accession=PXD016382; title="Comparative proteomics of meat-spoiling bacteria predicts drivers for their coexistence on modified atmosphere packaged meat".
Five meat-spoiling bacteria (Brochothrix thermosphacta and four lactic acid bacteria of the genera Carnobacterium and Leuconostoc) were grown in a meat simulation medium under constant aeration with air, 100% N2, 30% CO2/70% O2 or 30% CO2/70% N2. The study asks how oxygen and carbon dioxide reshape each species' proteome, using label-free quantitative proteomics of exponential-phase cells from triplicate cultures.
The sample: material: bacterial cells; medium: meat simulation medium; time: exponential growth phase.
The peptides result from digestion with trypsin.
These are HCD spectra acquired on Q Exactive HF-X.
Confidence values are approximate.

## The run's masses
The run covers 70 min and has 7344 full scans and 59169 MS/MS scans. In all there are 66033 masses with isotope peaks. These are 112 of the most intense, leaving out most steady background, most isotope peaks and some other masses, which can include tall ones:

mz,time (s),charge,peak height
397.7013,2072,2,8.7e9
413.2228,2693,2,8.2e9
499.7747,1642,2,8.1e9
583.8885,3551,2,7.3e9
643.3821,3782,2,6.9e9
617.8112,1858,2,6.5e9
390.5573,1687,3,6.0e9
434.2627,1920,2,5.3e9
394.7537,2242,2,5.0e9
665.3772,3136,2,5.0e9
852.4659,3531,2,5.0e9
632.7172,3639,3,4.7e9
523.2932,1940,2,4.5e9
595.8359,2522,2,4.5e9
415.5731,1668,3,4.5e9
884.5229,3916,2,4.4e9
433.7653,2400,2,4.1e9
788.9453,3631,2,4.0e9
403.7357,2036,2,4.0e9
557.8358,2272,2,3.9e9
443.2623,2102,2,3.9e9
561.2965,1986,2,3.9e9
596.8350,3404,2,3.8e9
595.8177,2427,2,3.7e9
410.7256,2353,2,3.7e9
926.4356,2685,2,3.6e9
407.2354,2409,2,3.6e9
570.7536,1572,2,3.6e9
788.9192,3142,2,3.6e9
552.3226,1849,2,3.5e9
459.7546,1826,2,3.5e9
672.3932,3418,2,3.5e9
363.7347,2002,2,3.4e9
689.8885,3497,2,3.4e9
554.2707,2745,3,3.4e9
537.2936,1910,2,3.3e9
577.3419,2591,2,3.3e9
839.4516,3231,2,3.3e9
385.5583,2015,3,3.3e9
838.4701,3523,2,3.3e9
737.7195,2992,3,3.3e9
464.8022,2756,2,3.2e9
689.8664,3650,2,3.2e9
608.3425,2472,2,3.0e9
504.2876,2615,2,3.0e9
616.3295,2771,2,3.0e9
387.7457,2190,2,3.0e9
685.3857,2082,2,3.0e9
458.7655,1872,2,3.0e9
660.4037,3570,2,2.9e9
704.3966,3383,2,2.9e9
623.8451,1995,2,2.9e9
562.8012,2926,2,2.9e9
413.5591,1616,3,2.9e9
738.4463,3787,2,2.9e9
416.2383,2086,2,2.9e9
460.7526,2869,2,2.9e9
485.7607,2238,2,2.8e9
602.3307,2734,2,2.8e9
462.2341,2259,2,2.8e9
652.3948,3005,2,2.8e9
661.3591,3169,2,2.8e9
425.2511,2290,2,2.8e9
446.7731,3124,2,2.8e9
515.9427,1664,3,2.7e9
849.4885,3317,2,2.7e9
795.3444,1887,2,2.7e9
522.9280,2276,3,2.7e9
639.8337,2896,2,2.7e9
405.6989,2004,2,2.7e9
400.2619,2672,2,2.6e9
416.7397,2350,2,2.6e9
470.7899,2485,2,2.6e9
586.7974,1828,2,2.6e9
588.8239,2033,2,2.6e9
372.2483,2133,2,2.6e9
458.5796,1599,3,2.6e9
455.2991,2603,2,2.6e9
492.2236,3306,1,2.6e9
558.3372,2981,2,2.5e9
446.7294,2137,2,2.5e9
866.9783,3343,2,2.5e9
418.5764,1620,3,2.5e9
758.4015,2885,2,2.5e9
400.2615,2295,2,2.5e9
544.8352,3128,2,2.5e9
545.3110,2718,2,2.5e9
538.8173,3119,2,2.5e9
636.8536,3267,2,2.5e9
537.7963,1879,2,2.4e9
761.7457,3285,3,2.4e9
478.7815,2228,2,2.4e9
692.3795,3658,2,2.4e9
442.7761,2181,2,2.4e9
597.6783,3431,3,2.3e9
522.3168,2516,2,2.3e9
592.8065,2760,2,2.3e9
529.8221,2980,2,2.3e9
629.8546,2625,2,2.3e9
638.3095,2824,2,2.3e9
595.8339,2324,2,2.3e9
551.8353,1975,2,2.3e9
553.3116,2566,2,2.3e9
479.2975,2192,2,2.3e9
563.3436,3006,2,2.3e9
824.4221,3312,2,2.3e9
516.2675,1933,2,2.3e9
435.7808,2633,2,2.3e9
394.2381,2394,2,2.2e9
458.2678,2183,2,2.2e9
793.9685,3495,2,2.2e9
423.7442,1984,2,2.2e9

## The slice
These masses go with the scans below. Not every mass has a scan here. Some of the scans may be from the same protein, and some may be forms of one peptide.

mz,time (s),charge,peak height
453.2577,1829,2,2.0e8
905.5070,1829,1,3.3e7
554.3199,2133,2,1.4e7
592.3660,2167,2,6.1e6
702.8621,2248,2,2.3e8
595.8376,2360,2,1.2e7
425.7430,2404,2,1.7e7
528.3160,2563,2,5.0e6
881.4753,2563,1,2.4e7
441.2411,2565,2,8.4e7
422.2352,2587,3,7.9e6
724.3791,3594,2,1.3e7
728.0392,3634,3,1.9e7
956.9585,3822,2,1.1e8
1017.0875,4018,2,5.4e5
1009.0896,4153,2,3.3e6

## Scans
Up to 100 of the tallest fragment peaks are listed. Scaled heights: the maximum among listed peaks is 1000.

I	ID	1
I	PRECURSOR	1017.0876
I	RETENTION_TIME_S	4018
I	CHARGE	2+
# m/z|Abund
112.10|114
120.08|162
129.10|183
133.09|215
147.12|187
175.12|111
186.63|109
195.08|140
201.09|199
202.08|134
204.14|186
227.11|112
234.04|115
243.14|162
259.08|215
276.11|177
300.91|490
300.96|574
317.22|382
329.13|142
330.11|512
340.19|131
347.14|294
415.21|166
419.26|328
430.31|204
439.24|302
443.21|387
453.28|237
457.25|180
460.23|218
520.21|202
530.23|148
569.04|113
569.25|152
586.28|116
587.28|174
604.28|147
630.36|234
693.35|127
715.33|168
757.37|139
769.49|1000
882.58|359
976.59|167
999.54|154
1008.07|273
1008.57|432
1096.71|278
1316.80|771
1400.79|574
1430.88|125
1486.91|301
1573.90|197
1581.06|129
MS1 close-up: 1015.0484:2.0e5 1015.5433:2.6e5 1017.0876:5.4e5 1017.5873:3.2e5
Candidates, best first:
1) QM(+15.99)ALSGIGYTILPELIIGK - high, 99%
Protein: LysR family transcriptional regulator (ccpC, A0A1D2JZU7)
Annotation: 769.49 y7 | 1316.80 y12 | 330.11 b3-17 | 1008.57 precursor-17^2 | 443.21 b4-17 | 317.22 y3 | 882.58 y8 | 1486.91 y14 | 347.14 b3 | 1096.71 y10 | 1008.07 precursor-18^2 | 453.28 int ILPE | 460.23 b4 | 259.08 b2-17 | 430.31 y4 | 147.12 y1 | 204.14 y2 | 129.10 y1-18 | 276.11 b2 | 243.14 int EL | 530.23 b5-17 | 604.28 b6 | 329.13 b3-18 | 757.37 b8-17 | 340.19 int LPE | 586.28 b6-18 | 227.11 int PE

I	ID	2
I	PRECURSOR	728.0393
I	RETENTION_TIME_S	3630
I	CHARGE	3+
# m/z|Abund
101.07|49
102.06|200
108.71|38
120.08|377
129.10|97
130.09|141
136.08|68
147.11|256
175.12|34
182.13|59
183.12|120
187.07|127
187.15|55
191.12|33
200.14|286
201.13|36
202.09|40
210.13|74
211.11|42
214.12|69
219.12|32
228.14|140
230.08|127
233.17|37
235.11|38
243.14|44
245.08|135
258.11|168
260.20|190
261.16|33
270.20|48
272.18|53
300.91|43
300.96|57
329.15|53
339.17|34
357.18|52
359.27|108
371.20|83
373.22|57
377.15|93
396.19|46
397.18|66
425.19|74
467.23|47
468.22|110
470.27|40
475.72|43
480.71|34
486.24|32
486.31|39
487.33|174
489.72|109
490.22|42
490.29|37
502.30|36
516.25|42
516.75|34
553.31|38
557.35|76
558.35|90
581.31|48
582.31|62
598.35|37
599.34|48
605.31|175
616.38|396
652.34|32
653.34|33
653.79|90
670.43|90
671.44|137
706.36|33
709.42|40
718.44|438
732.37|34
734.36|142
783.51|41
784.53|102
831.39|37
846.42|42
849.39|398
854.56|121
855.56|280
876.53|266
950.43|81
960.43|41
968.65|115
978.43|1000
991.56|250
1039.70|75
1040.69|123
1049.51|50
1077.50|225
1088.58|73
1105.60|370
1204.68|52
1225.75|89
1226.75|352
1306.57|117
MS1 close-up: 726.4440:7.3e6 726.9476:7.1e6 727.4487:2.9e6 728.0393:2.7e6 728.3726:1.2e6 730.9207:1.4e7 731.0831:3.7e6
Candidates, best first:
1) LRGYDEDEVNDFLEQVIK - high, 99%
Protein: Septum formation initiator (CNY62_02145, A0A1D2KQ02)
Annotation: 978.43 b8 | 849.39 b7 | 616.38 y5 | 120.08 immonium F | 1105.60 y9 | 876.53 y7 | 147.11 y1 | 991.56 y8 | 1077.50 b9 | 102.06 immonium E | 260.20 y2 | 605.31 b5 | 487.33 y4 | 258.11 int EQ | 734.36 b6 | 130.09 y1-17 | 245.08 int DE | 230.08 int ND | 1306.57 b11 | 489.72 b8^2 | 359.27 y3 | 129.10 y1-18 | 377.15 int NDF | 653.79 b11^2 | 371.20 int LEQ | 950.43 a8 | 425.19 b7^2 | 1088.58 y9-17 | 214.12 int VN | 136.08 immonium Y | 329.15 int VND | 1204.68 y10 | 357.18 int EQV | 1049.51 a9 | 101.07 immonium Q | 270.20 b2 | 243.14 int LE | 202.09 int ND-28 | 553.31 y9^2 | 490.29 b4 | 233.17 int FL-28 | 480.71 b8-18^2 | 339.17 int EQV-18 | 706.36 a6 | 261.16 int FL
Apparently also in the isolation window: QVGEAIAILALTPR [z=2] - 175.12 y1 | 228.14 b2 | 272.18 y2 | 373.22 y3 | 486.31 y4 | 557.35 y5 | 670.43 y6 | 783.51 y7 | 854.56 y8

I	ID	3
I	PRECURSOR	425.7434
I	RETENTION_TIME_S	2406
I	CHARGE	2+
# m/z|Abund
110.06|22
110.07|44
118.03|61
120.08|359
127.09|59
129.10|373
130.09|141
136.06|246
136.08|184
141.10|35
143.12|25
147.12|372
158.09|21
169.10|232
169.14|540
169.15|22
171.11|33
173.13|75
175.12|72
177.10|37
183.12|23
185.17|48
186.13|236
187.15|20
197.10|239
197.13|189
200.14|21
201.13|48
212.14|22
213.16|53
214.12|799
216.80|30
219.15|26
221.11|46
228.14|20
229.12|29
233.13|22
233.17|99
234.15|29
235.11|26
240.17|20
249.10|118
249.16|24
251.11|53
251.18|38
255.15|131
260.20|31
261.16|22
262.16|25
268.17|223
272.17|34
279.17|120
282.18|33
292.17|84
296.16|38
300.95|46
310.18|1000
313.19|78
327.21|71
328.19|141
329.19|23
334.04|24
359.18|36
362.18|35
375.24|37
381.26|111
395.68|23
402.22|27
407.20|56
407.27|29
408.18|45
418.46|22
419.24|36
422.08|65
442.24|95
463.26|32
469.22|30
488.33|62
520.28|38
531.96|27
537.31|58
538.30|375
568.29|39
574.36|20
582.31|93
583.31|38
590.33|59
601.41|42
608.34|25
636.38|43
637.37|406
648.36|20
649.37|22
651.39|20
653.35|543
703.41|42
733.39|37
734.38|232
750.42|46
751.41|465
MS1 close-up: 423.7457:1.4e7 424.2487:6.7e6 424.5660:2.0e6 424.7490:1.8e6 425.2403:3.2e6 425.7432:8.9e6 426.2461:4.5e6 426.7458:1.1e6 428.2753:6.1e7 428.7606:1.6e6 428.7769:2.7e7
Candidates, best first:
1) VNLYVDK - medium, 70%
Protein: Phosphoglucosamine mutase (glmM, A0AAW9JVI3, Carnobacterium maltaromaticum), if the peptide is right
Annotation: 310.18 b3-17 | 214.12 b2 | 751.41 y6 | 637.37 y5 | 129.10 y1-18 | 147.12 y1 | 197.10 b2-17 | 186.13 a2 | 734.38 y6-17 | 136.08 immonium Y | 130.09 y1-17 | 327.21 b3

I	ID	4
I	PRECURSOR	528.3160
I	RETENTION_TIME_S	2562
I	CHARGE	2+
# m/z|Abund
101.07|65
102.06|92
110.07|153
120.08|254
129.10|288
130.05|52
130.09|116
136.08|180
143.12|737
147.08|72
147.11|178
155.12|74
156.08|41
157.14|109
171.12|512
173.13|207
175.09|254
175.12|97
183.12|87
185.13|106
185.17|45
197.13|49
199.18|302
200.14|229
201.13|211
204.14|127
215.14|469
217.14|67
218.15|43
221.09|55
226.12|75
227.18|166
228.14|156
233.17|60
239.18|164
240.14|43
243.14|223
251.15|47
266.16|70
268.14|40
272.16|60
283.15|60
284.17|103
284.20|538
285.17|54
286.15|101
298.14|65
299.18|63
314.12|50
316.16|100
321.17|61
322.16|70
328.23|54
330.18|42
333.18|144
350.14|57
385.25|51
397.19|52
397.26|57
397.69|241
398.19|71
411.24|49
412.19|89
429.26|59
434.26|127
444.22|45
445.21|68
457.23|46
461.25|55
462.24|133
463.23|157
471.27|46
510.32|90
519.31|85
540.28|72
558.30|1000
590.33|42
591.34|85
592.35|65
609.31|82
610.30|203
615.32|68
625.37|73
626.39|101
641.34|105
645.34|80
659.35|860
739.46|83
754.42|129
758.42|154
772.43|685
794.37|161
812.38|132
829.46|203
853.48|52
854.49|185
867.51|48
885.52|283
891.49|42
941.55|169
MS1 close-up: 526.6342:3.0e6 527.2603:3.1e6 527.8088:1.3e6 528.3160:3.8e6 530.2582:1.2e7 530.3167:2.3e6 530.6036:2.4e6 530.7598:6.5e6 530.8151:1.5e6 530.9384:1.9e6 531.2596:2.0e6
Candidates, best first:
1) GLLLTPQGEK - high, 99%
Protein: LysR family transcriptional regulator (ccpC, A0A1D2JZU7)
Annotation: 558.30 y5 | 659.35 y6 | 143.12 a2 | 772.43 y7 | 284.20 b3 | 171.12 b2 | 129.10 y1-18 | 885.52 y8 | 147.11 y1 | 333.18 y3 | 754.42 y7-18 | 434.26 y8-18^2 | 130.09 y1-17 | 641.34 y6-18 | 316.16 y3-17 | 102.06 immonium E | 412.19 int PQGE | 519.31 precursor-18^2 | 540.28 y5-18 | 101.07 immonium Q | 321.17 y6-18^2 | 283.15 int PQG | 328.23 int LLT | 867.51 y8-18 | 444.22 y4-17 | 330.18 y6^2

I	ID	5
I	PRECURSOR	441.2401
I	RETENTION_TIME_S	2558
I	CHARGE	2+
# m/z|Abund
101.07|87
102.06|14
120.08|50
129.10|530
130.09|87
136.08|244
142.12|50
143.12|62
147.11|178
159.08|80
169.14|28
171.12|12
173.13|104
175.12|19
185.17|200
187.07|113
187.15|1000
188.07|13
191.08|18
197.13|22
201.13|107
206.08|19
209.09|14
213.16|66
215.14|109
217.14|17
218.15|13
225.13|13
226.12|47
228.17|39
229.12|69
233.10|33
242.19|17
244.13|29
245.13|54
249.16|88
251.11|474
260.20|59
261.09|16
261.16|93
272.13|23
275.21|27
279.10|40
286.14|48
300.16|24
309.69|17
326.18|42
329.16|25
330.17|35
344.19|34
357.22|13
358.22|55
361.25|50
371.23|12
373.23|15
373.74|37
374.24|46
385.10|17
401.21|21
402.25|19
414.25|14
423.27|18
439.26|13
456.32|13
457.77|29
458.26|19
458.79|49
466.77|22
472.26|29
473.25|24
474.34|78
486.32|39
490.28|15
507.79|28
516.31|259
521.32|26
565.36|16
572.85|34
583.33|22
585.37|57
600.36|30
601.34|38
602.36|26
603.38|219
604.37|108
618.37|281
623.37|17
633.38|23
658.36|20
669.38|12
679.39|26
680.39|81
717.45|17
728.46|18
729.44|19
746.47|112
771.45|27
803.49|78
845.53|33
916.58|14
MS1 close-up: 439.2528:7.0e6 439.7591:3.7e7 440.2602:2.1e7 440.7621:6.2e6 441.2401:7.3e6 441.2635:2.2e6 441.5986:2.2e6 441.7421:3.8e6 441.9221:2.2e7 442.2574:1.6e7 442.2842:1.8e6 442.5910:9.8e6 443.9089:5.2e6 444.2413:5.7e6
Candidates, best first:
1) DYELTIK - high, 99%
Protein: Septum formation initiator (CNY62_02145, A0A1D2KQ02)
Annotation: 129.10 y1-18 | 251.11 a2 | 136.08 immonium Y | 603.38 y5 | 147.11 y1 | 130.09 y1-17 | 474.34 y4 | 260.20 y2 | 585.37 y5-18 | 361.25 y3 | 326.18 int ELT-18 | 279.10 b2 | 344.19 int ELT | 242.19 y2-18 | 261.09 b2-18 | 102.06 immonium E | 456.32 y4-18

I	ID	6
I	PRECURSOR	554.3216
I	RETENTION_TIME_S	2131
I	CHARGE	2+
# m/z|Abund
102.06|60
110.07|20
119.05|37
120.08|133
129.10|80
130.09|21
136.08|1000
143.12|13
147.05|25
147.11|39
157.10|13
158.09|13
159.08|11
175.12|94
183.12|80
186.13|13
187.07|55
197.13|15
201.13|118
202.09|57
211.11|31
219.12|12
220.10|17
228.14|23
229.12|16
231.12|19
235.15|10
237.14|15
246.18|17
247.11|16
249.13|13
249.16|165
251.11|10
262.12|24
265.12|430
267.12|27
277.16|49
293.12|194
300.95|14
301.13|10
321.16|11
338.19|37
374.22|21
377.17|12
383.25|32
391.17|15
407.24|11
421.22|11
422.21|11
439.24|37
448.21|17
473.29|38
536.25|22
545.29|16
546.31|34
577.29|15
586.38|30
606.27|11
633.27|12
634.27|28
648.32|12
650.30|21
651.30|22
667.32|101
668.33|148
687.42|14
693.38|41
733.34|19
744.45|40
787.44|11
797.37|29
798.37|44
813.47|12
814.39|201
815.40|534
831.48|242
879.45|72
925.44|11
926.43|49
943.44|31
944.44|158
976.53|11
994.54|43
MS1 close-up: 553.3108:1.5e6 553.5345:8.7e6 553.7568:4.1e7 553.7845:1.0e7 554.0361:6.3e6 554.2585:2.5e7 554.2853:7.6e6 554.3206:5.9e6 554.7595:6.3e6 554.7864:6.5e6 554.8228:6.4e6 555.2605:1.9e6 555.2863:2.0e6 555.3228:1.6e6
Candidates, best first:
1) IYSGTIVAQR - high, 99%
Protein: LysR family transcriptional regulator (ccpC, A0A1D2JZU7)
Annotation: 136.08 immonium Y | 831.48 y8 | 249.16 a2 | 175.12 y1 | 277.16 b2 | 994.54 y9 | 744.45 y7 | 473.29 y4 | 586.38 y5 | 374.22 y3 | 687.42 y6 | 158.09 y1-17 | 813.47 y8-18 | 421.22 b4 | 407.24 y8-18^2 | 787.44 b8-18 | 976.53 y9-18

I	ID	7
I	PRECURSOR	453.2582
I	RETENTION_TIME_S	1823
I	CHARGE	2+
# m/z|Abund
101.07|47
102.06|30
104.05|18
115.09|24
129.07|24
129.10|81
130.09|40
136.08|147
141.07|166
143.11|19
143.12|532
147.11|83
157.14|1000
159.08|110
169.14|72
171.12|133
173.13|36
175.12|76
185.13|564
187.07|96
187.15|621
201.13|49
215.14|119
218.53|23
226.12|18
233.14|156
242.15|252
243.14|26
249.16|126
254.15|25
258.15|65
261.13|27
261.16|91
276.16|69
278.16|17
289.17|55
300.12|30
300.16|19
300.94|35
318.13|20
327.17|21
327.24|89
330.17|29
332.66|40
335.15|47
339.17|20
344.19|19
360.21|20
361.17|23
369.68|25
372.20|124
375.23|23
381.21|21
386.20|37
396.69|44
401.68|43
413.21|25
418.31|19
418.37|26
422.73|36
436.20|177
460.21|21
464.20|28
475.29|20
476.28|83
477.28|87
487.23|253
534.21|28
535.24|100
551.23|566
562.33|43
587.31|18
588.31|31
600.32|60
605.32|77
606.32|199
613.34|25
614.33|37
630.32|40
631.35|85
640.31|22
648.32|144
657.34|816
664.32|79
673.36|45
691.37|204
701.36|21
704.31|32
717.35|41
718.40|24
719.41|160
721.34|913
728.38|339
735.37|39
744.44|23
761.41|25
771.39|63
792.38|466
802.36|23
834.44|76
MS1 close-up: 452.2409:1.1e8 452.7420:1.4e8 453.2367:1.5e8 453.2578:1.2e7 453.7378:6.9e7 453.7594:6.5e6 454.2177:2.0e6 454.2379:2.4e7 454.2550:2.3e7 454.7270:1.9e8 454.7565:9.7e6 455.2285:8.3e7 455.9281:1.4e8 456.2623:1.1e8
Candidates, best first:
1) TIESTLNK - fairly high, 90%
Protein: Septum formation initiator (CNY62_02145, A0A1D2KQ02)
Annotation: 187.15 a2 | 691.37 y6 | 215.14 b2 | 261.16 y2 | 147.11 y1 | 129.10 y1-18 | 673.36 y6-18 | 562.33 y5 | 130.09 y1-17 | 102.06 immonium E | 413.21 b4-18 | 475.29 y4 | 344.19 b3
Apparently also in the isolation window: LAGIDM(+15.99)NR [z=2] - 175.12 y1 | 185.13 b2 | 242.15 b3 | 289.17 y2 | 436.20 y3 | 551.23 y4 | 664.32 y5 | 721.34 y6 | 792.38 y7

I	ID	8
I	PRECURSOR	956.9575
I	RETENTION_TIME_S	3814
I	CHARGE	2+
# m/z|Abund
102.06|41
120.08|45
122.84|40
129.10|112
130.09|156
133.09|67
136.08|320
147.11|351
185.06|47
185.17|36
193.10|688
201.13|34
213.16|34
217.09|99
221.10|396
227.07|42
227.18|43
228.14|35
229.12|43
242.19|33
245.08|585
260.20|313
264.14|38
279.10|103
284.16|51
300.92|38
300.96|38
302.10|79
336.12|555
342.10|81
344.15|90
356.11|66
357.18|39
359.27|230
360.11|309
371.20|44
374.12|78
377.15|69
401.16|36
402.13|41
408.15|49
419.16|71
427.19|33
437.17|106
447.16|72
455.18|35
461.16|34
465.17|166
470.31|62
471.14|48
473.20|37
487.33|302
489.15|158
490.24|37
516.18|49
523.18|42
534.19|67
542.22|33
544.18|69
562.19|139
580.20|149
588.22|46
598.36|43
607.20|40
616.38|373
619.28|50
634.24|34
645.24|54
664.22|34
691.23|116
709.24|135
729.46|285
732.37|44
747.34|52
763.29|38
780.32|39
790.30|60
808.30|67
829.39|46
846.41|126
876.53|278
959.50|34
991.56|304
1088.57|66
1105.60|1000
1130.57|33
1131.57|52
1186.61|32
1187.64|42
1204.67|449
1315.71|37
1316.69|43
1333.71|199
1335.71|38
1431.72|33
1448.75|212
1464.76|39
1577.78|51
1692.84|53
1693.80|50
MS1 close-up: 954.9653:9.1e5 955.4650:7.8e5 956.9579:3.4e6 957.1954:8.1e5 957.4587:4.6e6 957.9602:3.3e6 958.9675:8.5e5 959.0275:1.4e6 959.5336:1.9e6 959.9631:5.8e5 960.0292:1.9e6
Compared with scan 2, this peptide measures about 269.20 Da lighter. Recurring here: that scan's y2, y3, y4, y5, y7, y8, y9 and y10. Shifted by that mass: scan 2's b4 to 221.10 (b2 here), b5 to 336.12 (b3 here), b6 to 465.17 (b4 here), b7 to 580.20 (b5 here), b8 to 709.24 (b6 here).
Candidates, best first:
1) GYDEDEVNDFLEQVIK - high, 99%
Protein: Septum formation initiator (CNY62_02145, A0A1D2KQ02)
Annotation: 1105.60 y9 | 193.10 a2 | 245.08 int DE | 336.12 b3 | 1204.67 y10 | 221.10 b2 | 616.38 y5 | 147.11 y1 | 136.08 immonium Y | 260.20 y2 | 360.11 int DED | 991.56 y8 | 487.33 y4 | 729.46 y6 | 876.53 y7 | 359.27 y3 | 1448.75 y12 | 1333.71 y11 | 465.17 b4 | 489.15 int DEDE | 130.09 y1-17 | 580.20 b5 | 562.19 b5-18 | 709.24 b6 | 691.23 b6-18 | 129.10 y1-18 | 437.17 a4 | 279.10 int YD | 217.09 int DE-28 | 344.15 int DEV | 342.10 int DED-18 | 374.12 int EDE | 447.16 b4-18 | 377.15 int NDF | 1088.57 y9-17 | 356.11 int EDE-18 | 470.31 y4-17 | 790.30 b7-18 | 1577.78 y13 | 408.15 int YDE | 120.08 immonium F | 371.20 int LEQ | 598.36 y5-18 | 1316.69 y11-17 | 229.12 int EV | 1187.64 y10-17 | 227.07 int DE-18 | 523.18 int YDED | 102.06 immonium E | 357.18 int EQV | 490.24 int NDFL | 1315.71 y11-18 | 185.17 int VI-28 | 228.14 int QV | 213.16 int VI | 201.13 int EV-28 | 242.19 y2-18 | 1431.72 y12-17

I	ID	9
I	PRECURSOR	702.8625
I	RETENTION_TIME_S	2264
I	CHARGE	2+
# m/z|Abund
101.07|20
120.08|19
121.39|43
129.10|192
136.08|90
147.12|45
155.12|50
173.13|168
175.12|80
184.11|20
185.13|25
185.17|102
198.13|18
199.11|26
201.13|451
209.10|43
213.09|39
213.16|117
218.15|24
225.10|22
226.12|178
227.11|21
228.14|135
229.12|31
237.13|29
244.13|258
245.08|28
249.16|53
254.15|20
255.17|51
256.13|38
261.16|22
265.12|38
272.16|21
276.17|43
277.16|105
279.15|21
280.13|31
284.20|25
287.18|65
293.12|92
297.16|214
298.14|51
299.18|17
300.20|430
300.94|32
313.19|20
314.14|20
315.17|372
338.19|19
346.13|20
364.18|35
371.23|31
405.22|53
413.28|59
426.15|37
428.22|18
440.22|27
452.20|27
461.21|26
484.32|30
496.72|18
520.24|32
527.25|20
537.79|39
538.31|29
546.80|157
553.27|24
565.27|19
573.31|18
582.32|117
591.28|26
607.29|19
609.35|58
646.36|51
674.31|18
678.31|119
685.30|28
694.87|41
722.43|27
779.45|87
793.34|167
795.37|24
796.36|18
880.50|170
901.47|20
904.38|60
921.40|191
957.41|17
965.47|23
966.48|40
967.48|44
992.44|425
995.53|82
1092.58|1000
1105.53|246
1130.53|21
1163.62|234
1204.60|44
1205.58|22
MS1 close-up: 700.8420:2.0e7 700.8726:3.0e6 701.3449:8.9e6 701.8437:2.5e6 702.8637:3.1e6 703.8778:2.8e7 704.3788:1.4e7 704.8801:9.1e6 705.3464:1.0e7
Candidates, best first:
1) SLVIAQDSADETR - high, 99%
Protein: Septum formation initiator (CNY62_02145, A0A1D2KQ02)
Annotation: 201.13 b2 | 300.20 b3 | 992.44 y9 | 1105.53 y10 | 921.40 y8 | 173.13 a2 | 793.34 y7 | 678.31 y6 | 175.12 y1 | 904.38 y8-17 | 413.28 b4 | 405.22 y3 | 1204.60 y11 | 276.17 y2 | 520.24 y4 | 484.32 b5 | 452.20 y8-18^2 | 591.28 y5 | 461.21 y8^2 | 284.20 int VIA | 553.27 y10^2 | 346.13 int DET | 101.07 immonium Q | 313.19 int IAQ | 496.72 y9^2

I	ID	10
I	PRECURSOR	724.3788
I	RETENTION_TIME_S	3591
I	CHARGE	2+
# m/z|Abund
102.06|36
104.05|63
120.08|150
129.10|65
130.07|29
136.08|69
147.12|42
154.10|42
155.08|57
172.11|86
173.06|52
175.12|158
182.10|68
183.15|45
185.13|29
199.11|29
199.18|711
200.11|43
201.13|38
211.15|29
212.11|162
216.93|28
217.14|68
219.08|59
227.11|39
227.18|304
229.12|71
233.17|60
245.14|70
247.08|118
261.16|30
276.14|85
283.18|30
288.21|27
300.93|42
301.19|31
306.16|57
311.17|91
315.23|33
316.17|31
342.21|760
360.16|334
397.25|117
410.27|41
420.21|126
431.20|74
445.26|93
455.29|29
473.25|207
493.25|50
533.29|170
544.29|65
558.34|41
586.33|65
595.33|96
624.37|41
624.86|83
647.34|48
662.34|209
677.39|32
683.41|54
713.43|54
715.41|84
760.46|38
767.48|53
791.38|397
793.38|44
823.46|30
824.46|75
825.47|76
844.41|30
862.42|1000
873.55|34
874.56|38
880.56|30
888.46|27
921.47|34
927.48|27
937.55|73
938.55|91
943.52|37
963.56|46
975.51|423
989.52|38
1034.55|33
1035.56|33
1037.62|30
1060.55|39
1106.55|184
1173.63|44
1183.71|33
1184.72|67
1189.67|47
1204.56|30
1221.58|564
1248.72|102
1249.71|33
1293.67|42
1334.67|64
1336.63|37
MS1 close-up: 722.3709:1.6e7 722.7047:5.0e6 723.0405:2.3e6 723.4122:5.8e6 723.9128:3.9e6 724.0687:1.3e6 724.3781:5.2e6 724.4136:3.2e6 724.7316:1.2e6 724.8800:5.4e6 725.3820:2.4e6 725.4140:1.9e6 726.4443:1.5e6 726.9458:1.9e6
Candidates, best first:
1) ILDMLAEELNMR - high, 99%
Protein: LysR family transcriptional regulator (ccpC, A0A1D2JZU7)
Annotation: 862.42 y7 | 342.21 b3 | 199.18 a2 | 1221.58 y10 | 975.51 y8 | 791.38 y6 | 360.16 int LDM | 227.18 b2 | 662.34 y5 | 473.25 b4 | 1106.55 y9 | 533.29 y4 | 175.12 y1 | 420.21 y3 | 247.08 int DM | 445.26 a4 | 431.20 int DMLA | 229.12 int LD | 245.14 int ML | 217.14 int ML-28 | 586.33 b5 | 1334.67 y11 | 104.05 immonium M | 219.08 int DM-28 | 306.16 y2 | 558.34 a5 | 201.13 int LD-28 | 102.06 immonium E | 316.17 int MLA | 844.41 y7-18 | 185.13 int LA

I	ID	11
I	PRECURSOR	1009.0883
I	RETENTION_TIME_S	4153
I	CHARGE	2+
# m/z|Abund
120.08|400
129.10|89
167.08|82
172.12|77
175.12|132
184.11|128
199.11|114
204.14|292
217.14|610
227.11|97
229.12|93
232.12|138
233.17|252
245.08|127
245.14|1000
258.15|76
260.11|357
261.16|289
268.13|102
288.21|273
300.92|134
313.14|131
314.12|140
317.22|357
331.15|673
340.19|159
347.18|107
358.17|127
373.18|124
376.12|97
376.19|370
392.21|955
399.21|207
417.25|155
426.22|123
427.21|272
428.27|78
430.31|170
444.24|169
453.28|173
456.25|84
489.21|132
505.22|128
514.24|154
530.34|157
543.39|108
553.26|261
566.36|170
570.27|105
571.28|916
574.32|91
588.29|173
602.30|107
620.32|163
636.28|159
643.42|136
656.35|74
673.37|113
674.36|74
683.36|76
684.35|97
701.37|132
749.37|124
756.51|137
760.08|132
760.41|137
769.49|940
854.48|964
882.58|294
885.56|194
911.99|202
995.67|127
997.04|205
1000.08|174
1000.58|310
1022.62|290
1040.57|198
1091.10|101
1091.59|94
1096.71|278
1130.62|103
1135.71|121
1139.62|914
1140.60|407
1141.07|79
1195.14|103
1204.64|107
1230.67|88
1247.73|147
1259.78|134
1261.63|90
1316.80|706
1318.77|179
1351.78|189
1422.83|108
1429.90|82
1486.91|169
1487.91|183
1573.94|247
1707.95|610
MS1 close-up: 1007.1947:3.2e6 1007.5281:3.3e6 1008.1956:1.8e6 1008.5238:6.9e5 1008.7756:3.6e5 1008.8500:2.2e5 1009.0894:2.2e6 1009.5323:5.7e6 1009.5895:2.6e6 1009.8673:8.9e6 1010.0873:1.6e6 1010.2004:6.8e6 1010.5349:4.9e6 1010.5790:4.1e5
Compared with scan 1, the neutral mass is about 16.00 Da lighter. Recurring here: that scan's y2, y3, y4, y7, y8, y10, y12 and y14. Moved by the same mass: scan 1's b2 to 260.11, b3 to 331.15, b4 to 444.24, b6 to 588.29.
Candidates, best first:
1) QMALSGIGYTILPELIIGK - high, 99%
Protein: LysR family transcriptional regulator (ccpC, A0A1D2JZU7)
Annotation: 769.49 y7 | 1316.80 y12 | 331.15 b3 | 260.11 b2 | 317.22 y3 | 1000.58 precursor-17^2 | 882.58 y8 | 204.14 y2 | 1096.71 y10 | 427.21 b4-17 | 1573.94 y15 | 1487.91 y14 13C | 1000.08 precursor-18^2 | 453.28 int ILPE | 588.29 b6 | 430.31 y4 | 566.36 int PELII | 1486.91 y14 | 444.24 b4 | 340.19 int LPE | 514.24 b5-17 | 314.12 b3-17 | 232.12 a2 | 1259.78 y11 | 701.37 b7 | 313.14 b3-18 | 995.67 y9 | 426.22 b4-18 | 543.39 y5 | 684.35 b7-17 | 129.10 y1-18 | 1230.67 b12-18 | 258.15 int LSG | 683.36 b7-18

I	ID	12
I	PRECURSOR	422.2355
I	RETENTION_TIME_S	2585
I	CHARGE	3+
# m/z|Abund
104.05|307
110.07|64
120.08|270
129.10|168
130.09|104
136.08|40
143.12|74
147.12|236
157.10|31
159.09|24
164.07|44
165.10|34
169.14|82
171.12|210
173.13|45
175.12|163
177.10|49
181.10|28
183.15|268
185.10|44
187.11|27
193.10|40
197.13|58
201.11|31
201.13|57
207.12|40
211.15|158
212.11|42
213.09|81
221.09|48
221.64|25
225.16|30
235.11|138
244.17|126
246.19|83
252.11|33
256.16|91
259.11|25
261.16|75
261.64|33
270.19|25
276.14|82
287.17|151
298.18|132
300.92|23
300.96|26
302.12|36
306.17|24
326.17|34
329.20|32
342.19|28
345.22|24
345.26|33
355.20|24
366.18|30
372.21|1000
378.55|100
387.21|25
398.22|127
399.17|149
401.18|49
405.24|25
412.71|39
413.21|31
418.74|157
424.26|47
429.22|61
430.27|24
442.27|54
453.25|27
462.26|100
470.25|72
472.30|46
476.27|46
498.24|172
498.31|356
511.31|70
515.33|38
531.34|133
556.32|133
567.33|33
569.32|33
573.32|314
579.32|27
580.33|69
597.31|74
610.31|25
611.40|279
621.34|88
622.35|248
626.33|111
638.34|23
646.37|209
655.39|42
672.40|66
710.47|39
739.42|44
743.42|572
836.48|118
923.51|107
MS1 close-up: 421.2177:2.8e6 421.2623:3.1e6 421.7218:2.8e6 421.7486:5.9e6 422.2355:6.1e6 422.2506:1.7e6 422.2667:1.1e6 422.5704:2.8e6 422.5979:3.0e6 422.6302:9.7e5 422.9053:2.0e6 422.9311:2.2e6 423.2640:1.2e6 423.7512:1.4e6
Candidates, best first:
1) MPLSPLDIHNK - high, 99%
Protein: Septum formation initiator (CNY62_02145, A0A1D2KQ02)
Annotation: 104.05 immonium M | 147.12 y1 | 129.10 y1-18 | 418.74 y7^2 | 398.22 y3 | 836.48 y7 | 626.33 y5 | 923.51 y8 | 130.09 y1-17 | 462.26 y8^2 | 378.55 y10^3 | 256.16 y4^2 | 261.16 y2 | 511.31 y4 | 110.07 immonium H | 429.22 b4 | 739.42 y6 | 567.33 y10^2 | 201.11 a2 | 342.19 b3 | 453.25 y8-18^2
Apparently also in the isolation window: RLIDIVNPTPK [z=3] - 244.17 y2 | 345.22 y3 | 442.27 y4 | 498.31 b4 | 556.32 y5 | 611.40 b5 | 655.39 y6 | 710.47 b6

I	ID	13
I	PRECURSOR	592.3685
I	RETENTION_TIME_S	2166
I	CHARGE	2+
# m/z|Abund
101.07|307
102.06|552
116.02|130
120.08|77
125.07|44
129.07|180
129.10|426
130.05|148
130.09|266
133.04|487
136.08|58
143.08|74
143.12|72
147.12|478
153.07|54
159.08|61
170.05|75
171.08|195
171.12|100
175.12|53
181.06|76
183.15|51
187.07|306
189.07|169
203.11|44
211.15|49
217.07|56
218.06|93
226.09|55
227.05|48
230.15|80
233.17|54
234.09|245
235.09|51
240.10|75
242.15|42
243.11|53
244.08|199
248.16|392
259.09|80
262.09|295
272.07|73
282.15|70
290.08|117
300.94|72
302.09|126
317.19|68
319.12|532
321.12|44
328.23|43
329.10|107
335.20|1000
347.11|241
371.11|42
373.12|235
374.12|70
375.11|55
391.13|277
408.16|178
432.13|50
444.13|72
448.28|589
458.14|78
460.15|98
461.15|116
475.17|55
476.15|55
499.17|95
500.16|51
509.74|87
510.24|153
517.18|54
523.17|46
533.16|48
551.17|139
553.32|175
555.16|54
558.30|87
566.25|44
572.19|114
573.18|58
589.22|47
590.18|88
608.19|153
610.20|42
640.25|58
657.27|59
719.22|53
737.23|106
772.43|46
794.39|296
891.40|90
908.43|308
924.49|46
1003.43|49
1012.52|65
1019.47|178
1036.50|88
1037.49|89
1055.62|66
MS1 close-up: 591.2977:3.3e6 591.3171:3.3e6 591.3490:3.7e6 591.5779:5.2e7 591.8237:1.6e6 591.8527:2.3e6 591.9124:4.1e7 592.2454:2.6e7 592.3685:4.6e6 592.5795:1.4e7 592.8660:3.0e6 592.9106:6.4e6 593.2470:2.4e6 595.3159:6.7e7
Relative to scan 4, this peptide measures about 128.11 Da heavier. The peaks in common include scan 4's y1, y5 and y7.
Candidates, best first:
1) KGLLLTPQGEK - fairly high, 90%
Protein: LysR family transcriptional regulator (ccpC, A0A1D2JZU7)
Annotation: 147.12 y1 | 130.09 y1-17 | 558.30 y5 | 1055.62 y10 | 772.43 y7

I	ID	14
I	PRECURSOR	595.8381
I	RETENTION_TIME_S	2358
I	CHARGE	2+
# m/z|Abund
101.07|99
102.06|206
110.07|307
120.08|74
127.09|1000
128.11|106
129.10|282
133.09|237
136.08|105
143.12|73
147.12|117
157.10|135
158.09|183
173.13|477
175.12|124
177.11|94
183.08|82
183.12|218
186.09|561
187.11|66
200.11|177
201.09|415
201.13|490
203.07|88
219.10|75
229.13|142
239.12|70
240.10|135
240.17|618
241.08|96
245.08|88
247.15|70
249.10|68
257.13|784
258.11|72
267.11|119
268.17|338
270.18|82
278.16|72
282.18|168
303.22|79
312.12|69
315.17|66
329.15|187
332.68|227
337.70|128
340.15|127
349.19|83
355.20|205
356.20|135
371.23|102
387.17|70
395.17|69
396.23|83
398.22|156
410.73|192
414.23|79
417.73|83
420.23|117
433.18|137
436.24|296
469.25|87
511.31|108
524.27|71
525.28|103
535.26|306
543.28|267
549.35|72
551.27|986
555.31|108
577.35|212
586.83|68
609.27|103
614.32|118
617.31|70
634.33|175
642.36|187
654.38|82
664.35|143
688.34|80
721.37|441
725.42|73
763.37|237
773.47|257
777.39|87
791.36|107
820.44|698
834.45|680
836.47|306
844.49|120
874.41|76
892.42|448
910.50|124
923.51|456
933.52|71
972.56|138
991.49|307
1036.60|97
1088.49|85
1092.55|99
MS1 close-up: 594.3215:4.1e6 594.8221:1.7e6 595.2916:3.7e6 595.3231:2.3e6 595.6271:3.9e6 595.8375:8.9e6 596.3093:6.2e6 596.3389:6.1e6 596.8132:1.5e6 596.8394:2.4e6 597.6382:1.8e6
Against scan 12, this peptide measures about 74.02 Da lighter. Recurring here: scan 12's y1, y3, y4, y7 and y8. Shifted by that mass: scan 12's b3 to 268.17 (b2 here), b4 to 355.20 (b3 here).
Candidates, best first:
1) (+57.02)-PLSPLDIHNK - medium, 65%
2) KVSVYPVAQEA - very low, 15%
More than one peptide fits the precursor and some of the fragments.
Protein: Septum formation initiator (CNY62_02145, A0A1D2KQ02), if the peptide is right
Annotation for the leading candidate: 127.09 a1 | 240.17 a2 | 923.51 y8 | 268.17 b2 | 110.07 immonium H | 836.47 y7 | 129.10 y1-18 | 355.20 b3 | 398.22 y3 | 147.12 y1 | 511.31 y4 | 1036.60 y9 | 586.83 precursor-18^2

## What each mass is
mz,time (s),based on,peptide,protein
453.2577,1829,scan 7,TIESTLNK,Septum formation initiator (A0A1D2KQ02)
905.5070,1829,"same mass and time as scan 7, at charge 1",TIESTLNK,Septum formation initiator (A0A1D2KQ02)
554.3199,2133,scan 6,IYSGTIVAQR,ccpC
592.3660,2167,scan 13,KGLLLTPQGEK,ccpC
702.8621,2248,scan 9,SLVIAQDSADETR,Septum formation initiator (A0A1D2KQ02)
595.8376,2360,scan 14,(+57.02)-PLSPLDIHNK (uncertain),"Septum formation initiator (A0A1D2KQ02), if the peptide is right"
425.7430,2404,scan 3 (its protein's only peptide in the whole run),VNLYVDK (uncertain),"glmM, if the peptide is right (rests on one peptide)"
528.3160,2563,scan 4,GLLLTPQGEK,ccpC
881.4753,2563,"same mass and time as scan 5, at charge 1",DYELTIK,Septum formation initiator (A0A1D2KQ02)
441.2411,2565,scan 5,DYELTIK,Septum formation initiator (A0A1D2KQ02)
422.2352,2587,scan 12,MPLSPLDIHNK,Septum formation initiator (A0A1D2KQ02)
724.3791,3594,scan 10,ILDMLAEELNMR,ccpC
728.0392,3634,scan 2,LRGYDEDEVNDFLEQVIK,Septum formation initiator (A0A1D2KQ02)
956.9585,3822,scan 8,GYDEDEVNDFLEQVIK,Septum formation initiator (A0A1D2KQ02)
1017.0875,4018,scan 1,QM(+15.99)ALSGIGYTILPELIIGK,ccpC
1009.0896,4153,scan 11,QMALSGIGYTILPELIIGK,ccpC

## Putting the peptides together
- Scans 1, 4, 6, 10, 11 and 13: 5 peptides of LysR family transcriptional regulator (ccpC, A0A1D2JZU7). These scans cover residues 8-19, 53-63, 95-104 and 223-241 of its 296 residues.
- Scans 2, 5, 7, 8, 9 and 12: 6 peptides of Septum formation initiator (CNY62_02145, A0A1D2KQ02). These scans cover residues 1-11, 17-41 and 62-82 of its 200 residues. Scan 14 may belong here too.